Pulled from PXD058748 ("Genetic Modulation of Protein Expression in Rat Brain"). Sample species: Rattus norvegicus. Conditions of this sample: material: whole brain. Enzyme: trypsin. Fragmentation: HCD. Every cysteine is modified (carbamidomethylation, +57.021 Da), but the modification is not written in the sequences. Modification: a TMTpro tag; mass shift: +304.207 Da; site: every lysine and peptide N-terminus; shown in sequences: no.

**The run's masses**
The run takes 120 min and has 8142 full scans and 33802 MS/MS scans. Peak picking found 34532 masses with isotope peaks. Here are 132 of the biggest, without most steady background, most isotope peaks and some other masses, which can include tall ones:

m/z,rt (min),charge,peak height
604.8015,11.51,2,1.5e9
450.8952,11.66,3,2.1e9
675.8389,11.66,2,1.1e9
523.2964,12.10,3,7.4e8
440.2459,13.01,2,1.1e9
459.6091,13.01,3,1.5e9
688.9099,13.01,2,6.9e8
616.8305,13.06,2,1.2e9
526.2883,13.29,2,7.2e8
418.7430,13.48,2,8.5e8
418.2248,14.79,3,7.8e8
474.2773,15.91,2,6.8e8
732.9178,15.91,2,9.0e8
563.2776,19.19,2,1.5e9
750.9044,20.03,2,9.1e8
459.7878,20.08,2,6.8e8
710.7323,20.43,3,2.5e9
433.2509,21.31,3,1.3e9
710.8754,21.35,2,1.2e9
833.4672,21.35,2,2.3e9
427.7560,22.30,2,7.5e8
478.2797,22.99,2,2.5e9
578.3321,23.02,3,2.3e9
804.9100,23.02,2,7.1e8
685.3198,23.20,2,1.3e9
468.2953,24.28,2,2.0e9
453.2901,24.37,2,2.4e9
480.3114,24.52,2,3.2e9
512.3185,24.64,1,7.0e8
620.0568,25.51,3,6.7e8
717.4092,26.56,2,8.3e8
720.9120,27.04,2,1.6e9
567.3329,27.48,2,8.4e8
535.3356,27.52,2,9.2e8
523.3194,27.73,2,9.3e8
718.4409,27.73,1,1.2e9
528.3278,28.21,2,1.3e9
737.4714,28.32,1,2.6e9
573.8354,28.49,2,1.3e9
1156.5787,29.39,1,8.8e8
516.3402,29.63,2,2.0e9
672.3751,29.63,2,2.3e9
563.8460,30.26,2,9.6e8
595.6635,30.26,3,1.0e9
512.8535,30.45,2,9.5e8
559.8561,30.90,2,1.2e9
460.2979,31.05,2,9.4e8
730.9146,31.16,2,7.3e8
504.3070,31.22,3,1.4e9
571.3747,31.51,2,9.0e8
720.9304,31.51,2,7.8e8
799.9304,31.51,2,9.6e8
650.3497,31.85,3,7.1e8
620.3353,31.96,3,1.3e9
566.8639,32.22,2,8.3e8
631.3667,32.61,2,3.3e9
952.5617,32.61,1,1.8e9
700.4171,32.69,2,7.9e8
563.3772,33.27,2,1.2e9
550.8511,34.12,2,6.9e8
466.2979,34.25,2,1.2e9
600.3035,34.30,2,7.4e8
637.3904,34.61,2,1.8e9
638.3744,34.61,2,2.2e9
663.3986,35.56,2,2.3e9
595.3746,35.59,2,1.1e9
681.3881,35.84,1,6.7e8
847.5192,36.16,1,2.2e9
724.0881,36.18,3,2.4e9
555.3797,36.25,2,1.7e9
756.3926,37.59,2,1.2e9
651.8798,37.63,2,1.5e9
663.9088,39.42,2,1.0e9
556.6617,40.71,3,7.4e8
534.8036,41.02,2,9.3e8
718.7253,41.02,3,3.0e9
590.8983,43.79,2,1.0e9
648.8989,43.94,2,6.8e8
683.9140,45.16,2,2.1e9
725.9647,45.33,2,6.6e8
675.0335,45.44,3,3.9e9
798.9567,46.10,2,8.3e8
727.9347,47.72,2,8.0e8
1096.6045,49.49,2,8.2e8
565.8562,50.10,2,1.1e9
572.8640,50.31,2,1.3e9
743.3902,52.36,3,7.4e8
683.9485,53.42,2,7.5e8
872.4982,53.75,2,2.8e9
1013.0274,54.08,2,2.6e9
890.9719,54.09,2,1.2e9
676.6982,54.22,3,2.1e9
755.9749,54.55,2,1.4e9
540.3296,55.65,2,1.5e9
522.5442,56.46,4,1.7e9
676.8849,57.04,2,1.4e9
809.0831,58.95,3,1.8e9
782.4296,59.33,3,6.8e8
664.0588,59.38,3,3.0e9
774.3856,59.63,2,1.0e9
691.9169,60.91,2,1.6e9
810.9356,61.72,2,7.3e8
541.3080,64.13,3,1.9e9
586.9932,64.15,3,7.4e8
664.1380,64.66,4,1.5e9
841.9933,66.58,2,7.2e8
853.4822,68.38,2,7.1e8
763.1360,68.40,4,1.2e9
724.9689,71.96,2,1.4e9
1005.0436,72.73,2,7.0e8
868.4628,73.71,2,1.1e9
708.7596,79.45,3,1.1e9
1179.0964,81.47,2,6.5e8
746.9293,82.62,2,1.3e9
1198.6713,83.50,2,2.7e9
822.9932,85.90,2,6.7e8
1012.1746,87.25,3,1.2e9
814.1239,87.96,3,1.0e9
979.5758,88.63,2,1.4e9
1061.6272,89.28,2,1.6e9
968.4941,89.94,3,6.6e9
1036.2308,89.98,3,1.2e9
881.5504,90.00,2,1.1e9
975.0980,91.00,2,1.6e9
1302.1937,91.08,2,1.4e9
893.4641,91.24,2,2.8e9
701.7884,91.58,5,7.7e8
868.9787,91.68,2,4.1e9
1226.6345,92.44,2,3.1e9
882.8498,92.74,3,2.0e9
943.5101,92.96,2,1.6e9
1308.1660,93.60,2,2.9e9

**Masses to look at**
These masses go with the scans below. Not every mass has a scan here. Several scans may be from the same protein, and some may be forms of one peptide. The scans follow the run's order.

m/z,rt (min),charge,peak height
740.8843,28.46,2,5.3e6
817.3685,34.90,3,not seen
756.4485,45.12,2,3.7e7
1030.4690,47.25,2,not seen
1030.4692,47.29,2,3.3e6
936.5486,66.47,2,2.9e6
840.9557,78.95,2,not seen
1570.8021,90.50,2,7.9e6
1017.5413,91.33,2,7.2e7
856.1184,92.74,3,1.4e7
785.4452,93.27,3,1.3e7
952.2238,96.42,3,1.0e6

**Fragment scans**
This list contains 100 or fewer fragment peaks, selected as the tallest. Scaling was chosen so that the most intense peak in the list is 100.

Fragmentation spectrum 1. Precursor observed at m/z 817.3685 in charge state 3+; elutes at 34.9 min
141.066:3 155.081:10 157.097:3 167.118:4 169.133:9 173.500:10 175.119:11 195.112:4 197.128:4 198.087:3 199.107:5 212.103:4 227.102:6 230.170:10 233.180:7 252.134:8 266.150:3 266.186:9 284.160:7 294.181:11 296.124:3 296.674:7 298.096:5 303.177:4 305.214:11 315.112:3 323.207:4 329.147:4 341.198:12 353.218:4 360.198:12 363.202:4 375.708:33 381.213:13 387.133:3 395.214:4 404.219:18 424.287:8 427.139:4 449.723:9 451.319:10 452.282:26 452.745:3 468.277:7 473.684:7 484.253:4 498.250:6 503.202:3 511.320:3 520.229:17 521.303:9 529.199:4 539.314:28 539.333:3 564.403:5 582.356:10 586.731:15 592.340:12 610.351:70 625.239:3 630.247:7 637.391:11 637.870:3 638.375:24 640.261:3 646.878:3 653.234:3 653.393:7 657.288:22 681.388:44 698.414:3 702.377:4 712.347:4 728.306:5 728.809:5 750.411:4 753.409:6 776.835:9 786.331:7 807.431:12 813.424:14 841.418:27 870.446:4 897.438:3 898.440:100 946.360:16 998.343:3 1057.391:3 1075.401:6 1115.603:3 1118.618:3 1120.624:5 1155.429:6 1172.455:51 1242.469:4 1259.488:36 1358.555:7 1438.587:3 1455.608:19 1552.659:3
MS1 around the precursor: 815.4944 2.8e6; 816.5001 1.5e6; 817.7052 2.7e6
Likeliest peptide: FSAACGPPVSPECEHCGQR
Assignment confidence: high, 99%
Protein: tRNA (guanine(26)-N(2))-dimethyltransferase (Trmt1, A0A140UHW6)
Fragment assignments:
175.119,y1
303.177,y2
360.198,y3
520.229,y4
657.288,y5
329.147,y5^2
786.331,y6
946.360,y7
473.684,y7^2
1075.401,y8
1172.455,y9
586.731,y9^2
1259.488,y10
630.247,y10^2
1358.555,y11
1455.608,y12
728.306,y12^2
1552.659,y13
776.835,y13^2
452.282,b1
539.314,b2
610.351,b3
681.388,b4
841.418,b5
898.440,b6
503.202,y4-17
640.261,y5-17
1057.391,y8-18
529.199,y8-18^2
1155.429,y9-17
1242.469,y10-17
1438.587,y12-17
521.303,b2-18
592.340,b3-18
424.287,a1
511.320,a2
582.356,a3
653.393,a4
813.424,a5
870.446,a6
155.081,int(GP)
167.118,int(PP-28)
169.133,int(PV-28)
195.112,int(PP)
197.128,int(PV)
199.107,int(PE-28)
227.102,int(PE)
252.134,int(GPP)
266.150,int(PVS-18)
284.160,int(PVS)
294.181,int(PPV)
298.096,int(HC)
315.112,int(CGP)
381.213,int(PPVS)
387.133,int(PEC)
427.139,int(CEH)
653.234,int(PECEH)
305.214,whole tag
728.809,y12^2 iso1

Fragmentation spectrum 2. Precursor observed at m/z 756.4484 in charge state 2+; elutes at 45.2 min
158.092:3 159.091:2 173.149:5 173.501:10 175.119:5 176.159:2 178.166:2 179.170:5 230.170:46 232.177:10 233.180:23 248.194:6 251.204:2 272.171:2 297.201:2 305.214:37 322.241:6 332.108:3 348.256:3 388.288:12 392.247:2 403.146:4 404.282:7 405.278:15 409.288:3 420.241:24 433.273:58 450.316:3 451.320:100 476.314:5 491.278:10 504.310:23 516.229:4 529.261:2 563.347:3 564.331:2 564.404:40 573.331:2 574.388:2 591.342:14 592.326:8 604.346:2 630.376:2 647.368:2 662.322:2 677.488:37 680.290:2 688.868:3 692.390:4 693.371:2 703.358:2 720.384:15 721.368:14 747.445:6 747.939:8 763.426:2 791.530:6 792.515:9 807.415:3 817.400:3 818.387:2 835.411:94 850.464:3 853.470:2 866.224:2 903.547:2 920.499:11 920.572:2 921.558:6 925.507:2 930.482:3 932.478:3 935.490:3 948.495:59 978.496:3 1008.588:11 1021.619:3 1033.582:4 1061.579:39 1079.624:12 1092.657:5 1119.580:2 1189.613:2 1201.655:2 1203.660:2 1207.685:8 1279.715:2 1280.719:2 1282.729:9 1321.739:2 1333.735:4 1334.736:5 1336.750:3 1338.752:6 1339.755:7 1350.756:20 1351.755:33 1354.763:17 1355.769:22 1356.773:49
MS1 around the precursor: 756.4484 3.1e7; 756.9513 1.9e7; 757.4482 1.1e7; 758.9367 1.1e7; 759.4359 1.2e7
Likeliest peptide: DATENLIK
Assignment confidence: high, 99%
Protein: Testis expressed gene 10 (Predicted) (Tex10, A6KJF4)
Fragment assignments:
451.320,y1
564.404,y2
677.488,y3
791.530,y4
920.572,y5
1021.619,y6
1092.657,y7
420.241,b1
491.278,b2
592.326,b3
721.368,b4
835.411,b5
948.495,b6
1061.579,b7
903.547,y5-17
703.358,b4-18
817.400,b5-18
818.387,b5-17
930.482,b6-18
392.247,a1
564.331,a3
693.371,a4
807.415,a5
920.499,a6
1033.582,a7
747.445,prec-18^2
747.939,prec-17^2
305.214,whole tag

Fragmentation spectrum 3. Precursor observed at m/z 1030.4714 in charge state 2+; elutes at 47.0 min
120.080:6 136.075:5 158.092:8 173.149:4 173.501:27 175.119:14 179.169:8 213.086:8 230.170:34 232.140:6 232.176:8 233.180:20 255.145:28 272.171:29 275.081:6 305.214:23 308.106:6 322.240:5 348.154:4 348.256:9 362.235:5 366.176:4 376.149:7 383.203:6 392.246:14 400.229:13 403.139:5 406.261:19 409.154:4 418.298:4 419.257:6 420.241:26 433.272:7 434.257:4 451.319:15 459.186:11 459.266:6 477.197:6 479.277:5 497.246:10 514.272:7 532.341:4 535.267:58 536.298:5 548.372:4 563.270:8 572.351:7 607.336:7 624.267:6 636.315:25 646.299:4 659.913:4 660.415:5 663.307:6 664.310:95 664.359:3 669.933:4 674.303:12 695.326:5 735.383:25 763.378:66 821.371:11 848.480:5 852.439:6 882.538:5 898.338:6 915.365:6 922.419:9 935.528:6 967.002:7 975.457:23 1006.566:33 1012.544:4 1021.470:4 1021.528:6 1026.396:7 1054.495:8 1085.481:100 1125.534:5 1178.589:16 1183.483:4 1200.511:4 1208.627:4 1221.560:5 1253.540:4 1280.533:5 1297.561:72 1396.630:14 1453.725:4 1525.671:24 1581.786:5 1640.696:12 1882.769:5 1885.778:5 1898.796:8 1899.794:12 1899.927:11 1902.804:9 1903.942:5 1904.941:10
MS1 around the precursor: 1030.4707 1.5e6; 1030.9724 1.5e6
Likeliest peptide: DDEVPDYTFCNQPR
Assignment confidence: high, 99%
Protein: RIKEN cDNA B630019K06 gene (Fbxl17l1, A0ABK0LW38)
Fragment assignments:
175.119,y1
272.171,y2
400.229,y3
514.272,y4
674.303,y5
821.371,y6
922.419,y7
1085.481,y8
1200.511,y9
1297.561,y10
1396.630,y11
1525.671,y12
1640.696,y13
420.241,b1
535.267,b2
664.310,b3
763.378,b4
975.457,b6
158.092,y1-17
255.145,y2-17
383.203,y3-17
497.246,y4-17
1183.483,y9-17
1280.533,y10-17
646.299,b3-18
1221.560,b8-18
392.246,a1
636.315,a3
735.383,a4
1021.470,prec-18^2
213.086,int(PD)
275.081,int(CN)
308.106,int(FC)
376.149,int(PDY)
403.139,int(CNQ)
409.154,int(TFC)
477.197,int(PDYT)
624.267,int(PDYTF)
120.080,imm. F
136.075,imm. Y
305.214,whole tag

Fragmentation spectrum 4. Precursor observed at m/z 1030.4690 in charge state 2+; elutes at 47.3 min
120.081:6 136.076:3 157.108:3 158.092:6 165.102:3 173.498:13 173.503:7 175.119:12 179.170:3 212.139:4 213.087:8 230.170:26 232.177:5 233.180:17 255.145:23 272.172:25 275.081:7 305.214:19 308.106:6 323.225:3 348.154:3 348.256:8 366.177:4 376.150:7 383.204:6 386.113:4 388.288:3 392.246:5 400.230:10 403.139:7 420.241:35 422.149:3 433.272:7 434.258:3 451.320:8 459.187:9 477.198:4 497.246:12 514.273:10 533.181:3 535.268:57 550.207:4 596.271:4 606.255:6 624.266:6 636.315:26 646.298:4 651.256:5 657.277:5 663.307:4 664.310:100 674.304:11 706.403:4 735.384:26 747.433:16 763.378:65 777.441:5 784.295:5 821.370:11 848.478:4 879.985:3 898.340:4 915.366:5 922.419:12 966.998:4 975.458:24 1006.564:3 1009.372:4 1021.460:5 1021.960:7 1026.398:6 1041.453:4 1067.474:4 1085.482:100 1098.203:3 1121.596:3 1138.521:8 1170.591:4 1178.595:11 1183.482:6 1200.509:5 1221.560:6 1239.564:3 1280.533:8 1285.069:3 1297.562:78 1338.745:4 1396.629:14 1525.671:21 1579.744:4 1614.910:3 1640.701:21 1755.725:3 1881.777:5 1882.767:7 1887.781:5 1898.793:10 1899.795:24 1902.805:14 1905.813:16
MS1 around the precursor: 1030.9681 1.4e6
The same precursor as scan 3 and at about the same time. Shared peaks include scan 3's y6, y7, y8, y9, y10, y11, y12 and y13.
Likeliest peptide: DDEVPDYTFCNQPR
Assignment confidence: high, 99%
Protein: RIKEN cDNA B630019K06 gene (Fbxl17l1, A0ABK0LW38)
Fragment assignments:
175.119,y1
272.172,y2
400.230,y3
514.273,y4
674.304,y5
821.370,y6
922.419,y7
1085.482,y8
1200.509,y9
1297.562,y10
1396.629,y11
1525.671,y12
1640.701,y13
420.241,b1
535.268,b2
664.310,b3
763.378,b4
975.458,b6
1138.521,b7
1239.564,b8
157.108,y1-18
158.092,y1-17
255.145,y2-17
383.204,y3-17
497.246,y4-17
657.277,y5-17
1067.474,y8-18
1183.482,y9-17
1280.533,y10-17
646.298,b3-18
1221.560,b8-18
392.246,a1
636.315,a3
735.384,a4
1021.460,prec-18^2
1021.960,prec-17^2
213.087,int(PD)
275.081,int(CN)
308.106,int(FC)
376.150,int(PDY)
403.139,int(CNQ)
422.149,int(FCN)
477.198,int(PDYT)
550.207,int(FCNQ)
624.266,int(PDYTF)
784.295,int(PDYTFC)
120.081,imm. F
136.076,imm. Y
305.214,whole tag

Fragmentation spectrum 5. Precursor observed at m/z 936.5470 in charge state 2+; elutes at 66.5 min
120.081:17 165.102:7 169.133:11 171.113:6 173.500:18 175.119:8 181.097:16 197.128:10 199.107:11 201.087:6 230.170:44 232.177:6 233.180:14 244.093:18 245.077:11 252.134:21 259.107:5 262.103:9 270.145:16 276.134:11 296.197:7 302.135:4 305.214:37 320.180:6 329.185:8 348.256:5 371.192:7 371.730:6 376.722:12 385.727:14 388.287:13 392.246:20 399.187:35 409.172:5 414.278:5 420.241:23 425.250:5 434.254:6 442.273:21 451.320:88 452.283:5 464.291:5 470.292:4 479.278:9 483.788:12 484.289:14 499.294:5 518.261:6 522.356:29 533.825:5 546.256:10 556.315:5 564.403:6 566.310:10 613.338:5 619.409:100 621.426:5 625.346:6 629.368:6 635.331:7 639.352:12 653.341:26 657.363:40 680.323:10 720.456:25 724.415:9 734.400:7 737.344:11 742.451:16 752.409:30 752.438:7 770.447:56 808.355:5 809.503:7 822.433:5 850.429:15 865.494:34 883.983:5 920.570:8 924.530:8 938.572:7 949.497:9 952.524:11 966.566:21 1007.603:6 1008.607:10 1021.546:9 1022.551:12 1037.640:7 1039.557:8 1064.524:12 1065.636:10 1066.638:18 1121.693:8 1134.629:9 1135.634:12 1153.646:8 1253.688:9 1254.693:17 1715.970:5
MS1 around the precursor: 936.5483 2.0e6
Likeliest peptide: SSSSVLSSLTPAK
Assignment confidence: high, 99%
Protein: Metastasis-associated protein MTA1 (Mta1, Q62599)
Fragment assignments:
451.320,y1
522.356,y2
619.409,y3
720.456,y4
920.570,y6
1007.603,y7
392.246,b1
479.278,b2
566.310,b3
653.341,b4
752.409,b5
865.494,b6
952.524,b7
1039.557,b8
1253.688,b10
635.331,b4-18
734.400,b5-18
1021.546,b8-18
1134.629,b9-18
625.346,a4
724.415,a5
924.530,a7
244.093,int(SSS-18)
252.134,int(TPA-18)
262.103,int(SSS)
270.145,int(TPA)
305.214,whole tag
1135.634,b9-18 iso1

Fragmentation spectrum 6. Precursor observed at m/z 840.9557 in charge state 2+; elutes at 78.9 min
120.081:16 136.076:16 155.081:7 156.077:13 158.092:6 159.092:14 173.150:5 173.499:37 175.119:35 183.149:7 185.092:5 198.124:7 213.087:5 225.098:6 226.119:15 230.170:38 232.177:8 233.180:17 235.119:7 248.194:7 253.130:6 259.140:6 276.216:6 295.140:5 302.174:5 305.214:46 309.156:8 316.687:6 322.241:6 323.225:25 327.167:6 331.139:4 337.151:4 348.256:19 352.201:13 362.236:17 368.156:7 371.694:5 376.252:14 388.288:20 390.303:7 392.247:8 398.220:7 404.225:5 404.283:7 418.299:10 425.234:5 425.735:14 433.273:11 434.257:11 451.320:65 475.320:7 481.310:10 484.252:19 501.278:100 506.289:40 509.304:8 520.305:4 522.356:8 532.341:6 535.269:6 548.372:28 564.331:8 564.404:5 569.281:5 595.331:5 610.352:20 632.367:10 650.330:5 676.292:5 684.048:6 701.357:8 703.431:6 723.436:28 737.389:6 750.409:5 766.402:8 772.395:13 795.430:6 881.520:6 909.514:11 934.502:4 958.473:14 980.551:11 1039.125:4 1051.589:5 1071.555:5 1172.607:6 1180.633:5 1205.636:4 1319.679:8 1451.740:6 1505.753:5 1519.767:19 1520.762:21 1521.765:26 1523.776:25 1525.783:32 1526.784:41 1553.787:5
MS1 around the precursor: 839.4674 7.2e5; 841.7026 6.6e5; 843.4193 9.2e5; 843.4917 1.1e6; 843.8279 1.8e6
Likeliest peptide: GFTLWAAEPGATR
Assignment confidence: high, 99%
Protein: Alpha-1-syntrophin (Snta1, A0A8J8Y1B9)
Fragment assignments:
175.119,y1
404.225,y4
501.278,y5
701.357,y7
772.395,y8
958.473,y9
1071.555,y10
1172.607,y11
1319.679,y12
362.236,b1
509.304,b2
610.352,b3
723.436,b4
909.514,b5
980.551,b6
1051.589,b7
1180.633,b8
158.092,y1-17
259.140,y2-17
484.252,y5-17
481.310,a2
881.520,a5
226.119,int(PGA)
327.167,int(PGAT)
120.081,imm. F
159.092,imm. W
305.214,whole tag

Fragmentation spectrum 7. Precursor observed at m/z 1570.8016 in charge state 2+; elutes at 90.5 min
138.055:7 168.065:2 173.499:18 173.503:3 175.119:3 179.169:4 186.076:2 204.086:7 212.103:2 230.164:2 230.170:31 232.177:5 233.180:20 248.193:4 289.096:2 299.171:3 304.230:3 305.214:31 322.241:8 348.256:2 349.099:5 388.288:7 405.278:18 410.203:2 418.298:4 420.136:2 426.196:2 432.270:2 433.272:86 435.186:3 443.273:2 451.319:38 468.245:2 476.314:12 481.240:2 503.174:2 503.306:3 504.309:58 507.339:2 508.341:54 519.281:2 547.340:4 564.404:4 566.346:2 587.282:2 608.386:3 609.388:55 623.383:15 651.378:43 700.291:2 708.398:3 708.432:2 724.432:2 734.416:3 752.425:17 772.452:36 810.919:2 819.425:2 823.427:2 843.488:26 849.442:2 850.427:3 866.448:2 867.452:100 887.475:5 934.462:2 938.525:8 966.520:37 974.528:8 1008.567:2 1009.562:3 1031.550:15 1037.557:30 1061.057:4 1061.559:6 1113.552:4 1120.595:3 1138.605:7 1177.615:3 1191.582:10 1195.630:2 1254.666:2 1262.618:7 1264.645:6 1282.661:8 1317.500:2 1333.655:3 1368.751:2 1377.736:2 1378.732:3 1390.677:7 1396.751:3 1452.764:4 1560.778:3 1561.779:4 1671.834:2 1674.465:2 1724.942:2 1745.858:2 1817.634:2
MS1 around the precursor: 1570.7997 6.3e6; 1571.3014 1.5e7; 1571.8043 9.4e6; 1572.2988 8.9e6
Likeliest peptide: QAFTDVATGSLGQGLGAACGMAYTGK
Assignment confidence: high, 99%
Protein: Transketolase (Tkt, P50137)
Fragment assignments:
451.319,y1
508.341,y2
609.388,y3
772.452,y4
843.488,y5
974.528,y6
1031.550,y7
1191.582,y8
1262.618,y9
1333.655,y10
1390.677,y11
1560.778,y13
1745.858,y15
433.272,b1
504.309,b2
651.378,b3
752.425,b4
867.452,b5
966.520,b6
1037.557,b7
1138.605,b8
1195.630,b9
1282.661,b10
1452.764,b12
734.416,b4-18
849.442,b5-18
850.427,b5-17
1120.595,b8-18
1177.615,b9-18
1264.645,b10-18
1377.736,b11-18
405.278,a1
476.314,a2
623.383,a3
724.432,a4
938.525,a6
1009.562,a7
1254.666,a10
289.096,int(ACG)
299.171,int(LGQ)
349.099,int(CGM)
420.136,int(ACGM)
435.186,int(AFTD)
305.214,whole tag
1378.732,b11-18 iso1
1561.779,y13 iso1

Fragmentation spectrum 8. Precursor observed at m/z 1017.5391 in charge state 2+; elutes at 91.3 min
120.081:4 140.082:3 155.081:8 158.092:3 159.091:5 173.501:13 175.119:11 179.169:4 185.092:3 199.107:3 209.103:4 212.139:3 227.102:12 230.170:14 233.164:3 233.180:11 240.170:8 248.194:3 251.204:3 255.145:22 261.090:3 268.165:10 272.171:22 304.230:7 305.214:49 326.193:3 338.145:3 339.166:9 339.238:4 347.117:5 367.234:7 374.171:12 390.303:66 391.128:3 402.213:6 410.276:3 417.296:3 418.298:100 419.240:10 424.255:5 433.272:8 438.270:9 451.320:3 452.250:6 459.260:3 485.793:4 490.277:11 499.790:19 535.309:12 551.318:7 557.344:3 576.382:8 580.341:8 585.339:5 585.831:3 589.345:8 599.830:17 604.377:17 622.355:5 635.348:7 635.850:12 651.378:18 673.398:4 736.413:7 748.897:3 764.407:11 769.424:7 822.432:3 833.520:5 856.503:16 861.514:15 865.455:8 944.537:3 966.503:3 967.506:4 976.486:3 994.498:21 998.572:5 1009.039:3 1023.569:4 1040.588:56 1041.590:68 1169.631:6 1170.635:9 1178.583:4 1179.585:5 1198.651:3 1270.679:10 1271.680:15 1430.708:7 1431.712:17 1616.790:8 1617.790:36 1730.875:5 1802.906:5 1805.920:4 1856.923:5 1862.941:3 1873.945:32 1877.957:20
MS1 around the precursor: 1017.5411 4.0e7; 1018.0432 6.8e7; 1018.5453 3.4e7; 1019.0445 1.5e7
Likeliest peptide: IWCTEPSPGIVAFPR
Assignment confidence: high, 99%
Protein: BDNF/NT-3 growth factors receptor (Ntrk2, Q63604)
Fragment assignments:
175.119,y1
272.171,y2
419.240,y3
490.277,y4
589.345,y5
856.503,y8
1040.588,y10
1169.631,y11
1270.679,y12
1430.708,y13
1616.790,y14
418.298,b1
604.377,b2
764.407,b3
865.455,b4
994.498,b5
1178.583,b7
158.092,y1-17
255.145,y2-17
402.213,y3-17
1023.569,y10-17
976.486,b5-18
390.303,a1
576.382,a2
736.413,a3
966.503,a5
1009.039,prec-17^2
155.081,int(PG)
185.092,int(PS)
199.107,int(EP-28)
227.102,int(EP)
268.165,int(PGI)
339.166,int(PSPG)
347.117,int(WC)
367.234,int(PGIV)
391.128,int(CTE)
438.270,int(PGIVA)
452.250,int(PSPGI)
551.318,int(PSPGIV)
585.339,int(PGIVAF)
120.081,imm. F
159.091,imm. W
305.214,whole tag
967.506,a5 iso1
1041.590,y10 iso1
1179.585,b7 iso1
1271.680,y12 iso1

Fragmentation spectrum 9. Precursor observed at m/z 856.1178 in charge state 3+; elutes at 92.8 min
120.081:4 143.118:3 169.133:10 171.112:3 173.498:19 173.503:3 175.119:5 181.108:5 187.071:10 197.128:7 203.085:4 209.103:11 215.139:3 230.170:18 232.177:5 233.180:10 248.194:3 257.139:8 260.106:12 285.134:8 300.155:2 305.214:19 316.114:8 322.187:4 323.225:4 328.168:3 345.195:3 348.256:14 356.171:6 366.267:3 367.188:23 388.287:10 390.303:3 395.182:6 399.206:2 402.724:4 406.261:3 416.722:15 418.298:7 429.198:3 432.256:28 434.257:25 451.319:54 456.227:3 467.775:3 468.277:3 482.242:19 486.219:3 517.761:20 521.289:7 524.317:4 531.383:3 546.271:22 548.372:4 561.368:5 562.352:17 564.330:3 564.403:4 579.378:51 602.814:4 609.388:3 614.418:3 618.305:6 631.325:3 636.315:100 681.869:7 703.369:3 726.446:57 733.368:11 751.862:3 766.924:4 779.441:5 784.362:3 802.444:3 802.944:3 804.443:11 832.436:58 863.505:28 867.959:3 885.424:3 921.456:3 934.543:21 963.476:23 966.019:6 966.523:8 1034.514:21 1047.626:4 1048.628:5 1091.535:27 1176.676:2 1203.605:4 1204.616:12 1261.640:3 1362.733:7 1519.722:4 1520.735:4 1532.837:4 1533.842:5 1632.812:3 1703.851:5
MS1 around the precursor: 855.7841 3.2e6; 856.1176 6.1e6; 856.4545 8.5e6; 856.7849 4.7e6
Likeliest peptide: ESDPVMAGIGEEIAHFQK
Assignment confidence: high, 99%
Protein: Nucleoporin 214 (Nup214, D4ACK1)
Fragment assignments:
451.319,y1
579.378,y2
726.446,y3
863.505,y4
432.256,y4^2
934.543,y5
467.775,y5^2
1047.626,y6
524.317,y6^2
1176.676,y7
1362.733,y9
681.869,y9^2
1532.837,y11
766.924,y11^2
802.444,y12^2
867.959,y13^2
966.019,y15^2
434.257,b1
521.289,b2
636.315,b3
733.368,b4
832.436,b5
963.476,b6
1034.514,b7
1091.535,b8
1204.616,b9
1261.640,b10
1519.722,b12
1632.812,b13
1703.851,b14
561.368,y2-18
562.352,y2-17
618.305,b3-18
406.261,a1
804.443,a5
143.118,int(GI-28)
169.133,int(PV-28)
171.112,int(GI)
181.108,int(AH-28)
187.071,int(GE)
197.128,int(PV)
203.085,int(MA)
209.103,int(AH)
257.139,int(HF-28)
260.106,int(MAG)
285.134,int(HF)
300.155,int(IGE)
316.114,int(GEE)
322.187,int(IAH)
328.168,int(PVM)
356.171,int(AHF)
399.206,int(PVMA)
429.198,int(IGEE)
456.227,int(PVMAG)
120.081,imm. F
305.214,whole tag
468.277,y5^2 iso1
802.944,y12^2 iso1
966.523,y15^2 iso1
1048.628,y6 iso1
1520.735,b12 iso1
1533.842,y11 iso1

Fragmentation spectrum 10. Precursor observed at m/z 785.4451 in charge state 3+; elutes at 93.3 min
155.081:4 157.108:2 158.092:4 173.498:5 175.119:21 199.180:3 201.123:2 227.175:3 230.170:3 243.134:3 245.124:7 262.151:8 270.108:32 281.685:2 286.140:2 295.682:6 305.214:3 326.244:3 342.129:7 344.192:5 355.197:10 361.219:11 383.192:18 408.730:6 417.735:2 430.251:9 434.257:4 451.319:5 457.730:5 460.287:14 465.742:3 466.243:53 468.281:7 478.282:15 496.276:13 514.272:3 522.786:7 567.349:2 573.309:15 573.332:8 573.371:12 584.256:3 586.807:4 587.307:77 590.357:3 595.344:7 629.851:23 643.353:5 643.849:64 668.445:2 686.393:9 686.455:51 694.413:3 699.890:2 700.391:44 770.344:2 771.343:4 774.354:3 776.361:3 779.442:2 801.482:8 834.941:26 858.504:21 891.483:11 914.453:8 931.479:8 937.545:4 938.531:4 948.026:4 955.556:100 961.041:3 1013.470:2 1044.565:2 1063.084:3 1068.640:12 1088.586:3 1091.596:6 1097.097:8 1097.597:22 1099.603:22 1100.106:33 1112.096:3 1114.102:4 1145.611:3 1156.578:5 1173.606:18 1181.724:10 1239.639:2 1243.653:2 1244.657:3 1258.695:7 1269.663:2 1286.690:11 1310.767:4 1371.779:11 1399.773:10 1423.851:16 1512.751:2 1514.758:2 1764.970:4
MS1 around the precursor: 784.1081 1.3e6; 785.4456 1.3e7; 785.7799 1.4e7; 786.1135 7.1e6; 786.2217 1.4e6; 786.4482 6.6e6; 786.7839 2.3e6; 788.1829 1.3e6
Likeliest peptide: ERPEDLELLPGDLLVVSR
Assignment confidence: high, 99%
Protein: Phosphatidylinositol 3-kinase regulatory subunit beta (Pik3r2, Q63788)
Fragment assignments:
175.119,y1
262.151,y2
361.219,y3
460.287,y4
573.371,y5
686.455,y6
801.482,y7
858.504,y8
955.556,y9
478.282,y9^2
1068.640,y10
1181.724,y11
1310.767,y12
1423.851,y13
1764.970,y16
961.041,y17^2
434.257,b1
590.357,b2
295.682,b2^2
408.730,b4^2
931.479,b5
466.243,b5^2
1044.565,b6
522.786,b6^2
1173.606,b7
587.307,b7^2
1286.690,b8
643.849,b8^2
1399.773,b9
700.391,b9^2
834.941,b12^2
891.483,b13^2
948.026,b14^2
157.108,y1-18
158.092,y1-17
245.124,y2-17
344.192,y3-17
668.445,y6-18
937.545,y9-18
938.531,y9-17
573.332,b2-17
914.453,b5-17
457.730,b5-17^2
514.272,b6-17^2
1156.578,b7-17
1269.663,b8-17
1145.611,a7
1258.695,a8
1371.779,a9
779.442,prec-18^3
155.081,int(PG)
199.180,int(LL-28)
227.175,int(LL)
243.134,int(LE)
270.108,int(PGD)
286.140,int(GDL)
326.244,int(LLV)
342.129,int(PED)
383.192,int(LPGD)
496.276,int(PGDLL)
584.256,int(PEDLE)
595.344,int(PGDLLV)
305.214,whole tag

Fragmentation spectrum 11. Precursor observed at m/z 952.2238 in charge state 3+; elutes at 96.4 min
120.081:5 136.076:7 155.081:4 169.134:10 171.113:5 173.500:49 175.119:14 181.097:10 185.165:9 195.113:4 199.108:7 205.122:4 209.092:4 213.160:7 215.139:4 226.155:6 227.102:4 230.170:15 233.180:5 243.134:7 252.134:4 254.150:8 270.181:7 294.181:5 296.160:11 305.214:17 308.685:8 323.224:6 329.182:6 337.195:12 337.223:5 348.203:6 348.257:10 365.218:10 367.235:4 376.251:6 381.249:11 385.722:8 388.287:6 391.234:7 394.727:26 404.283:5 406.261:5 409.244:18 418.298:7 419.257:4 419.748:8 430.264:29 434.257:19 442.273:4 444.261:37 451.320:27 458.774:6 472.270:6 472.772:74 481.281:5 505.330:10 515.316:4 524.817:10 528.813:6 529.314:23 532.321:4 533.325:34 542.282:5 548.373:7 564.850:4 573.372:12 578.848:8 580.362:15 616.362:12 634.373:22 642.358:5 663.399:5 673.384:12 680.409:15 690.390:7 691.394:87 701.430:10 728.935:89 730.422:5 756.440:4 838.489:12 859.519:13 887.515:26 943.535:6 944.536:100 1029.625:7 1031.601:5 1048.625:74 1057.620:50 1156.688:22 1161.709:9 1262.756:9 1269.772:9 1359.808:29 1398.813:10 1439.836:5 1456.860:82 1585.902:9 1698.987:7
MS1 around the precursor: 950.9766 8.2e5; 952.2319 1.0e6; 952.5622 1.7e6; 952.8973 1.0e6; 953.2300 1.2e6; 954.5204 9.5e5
Likeliest peptide: EVTGPVGLVLEPPTLPLHQALTLR
Assignment confidence: high, 99%
Protein: Phosphatidylinositol 3-kinase regulatory subunit beta (Pik3r2, Q63788)
Fragment assignments:
175.119,y1
573.372,y5
701.430,y6
838.489,y7
419.748,y7^2
1048.625,y9
524.817,y9^2
1161.709,y10
1262.756,y11
1359.808,y12
680.409,y12^2
1456.860,y13
728.935,y13^2
1585.902,y14
1698.987,y15
434.257,b1
533.325,b2
634.373,b3
691.394,b4
887.515,b6
944.536,b7
1057.620,b8
1156.688,b9
1269.772,b10
1398.813,b11
1031.601,y9-17
1439.836,y13-17
515.316,b2-18
616.362,b3-18
673.384,b4-18
406.261,a1
505.330,a2
663.399,a4
859.519,a6
1029.625,a8
155.081,int(GP)
171.113,int(GL)
181.097,int(PT-18)
185.165,int(LV-28)
195.113,int(PP)
199.108,int(PT)
209.092,int(EP-18)
213.160,int(LV)
215.139,int(TL)
227.102,int(EP)
243.134,int(LE)
254.150,int(GPV)
270.181,int(VGL)
296.160,int(PPT)
348.203,int(PLH)
367.235,int(PVGL)
409.244,int(PPTL)
305.214,whole tag

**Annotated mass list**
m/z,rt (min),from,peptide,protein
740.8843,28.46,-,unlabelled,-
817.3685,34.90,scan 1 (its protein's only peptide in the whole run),FSAACGPPVSPECEHCGQR,Trmt1 (rests on one peptide)
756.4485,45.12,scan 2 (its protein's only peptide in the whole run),DATENLIK,Tex10 (rests on one peptide)
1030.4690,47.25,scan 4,DDEVPDYTFCNQPR,Fbxl17l1
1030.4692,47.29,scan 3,DDEVPDYTFCNQPR,Fbxl17l1
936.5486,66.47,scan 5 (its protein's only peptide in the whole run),SSSSVLSSLTPAK,Mta1 (rests on one peptide)
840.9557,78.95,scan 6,GFTLWAAEPGATR,Snta1
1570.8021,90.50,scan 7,QAFTDVATGSLGQGLGAACGMAYTGK,Tkt
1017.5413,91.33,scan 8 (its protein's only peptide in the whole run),IWCTEPSPGIVAFPR,Ntrk2 (rests on one peptide)
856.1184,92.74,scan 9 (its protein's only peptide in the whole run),ESDPVMAGIGEEIAHFQK,Nup214 (rests on one peptide)
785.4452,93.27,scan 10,ERPEDLELLPGDLLVVSR,Pik3r2
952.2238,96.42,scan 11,EVTGPVGLVLEPPTLPLHQALTLR,Pik3r2

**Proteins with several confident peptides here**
- Scans 10 and 11: 2 peptides of Phosphatidylinositol 3-kinase regulatory subunit beta (Pik3r2, Q63788). These scans cover residues 18-35 and 200-223 of its 722 residues.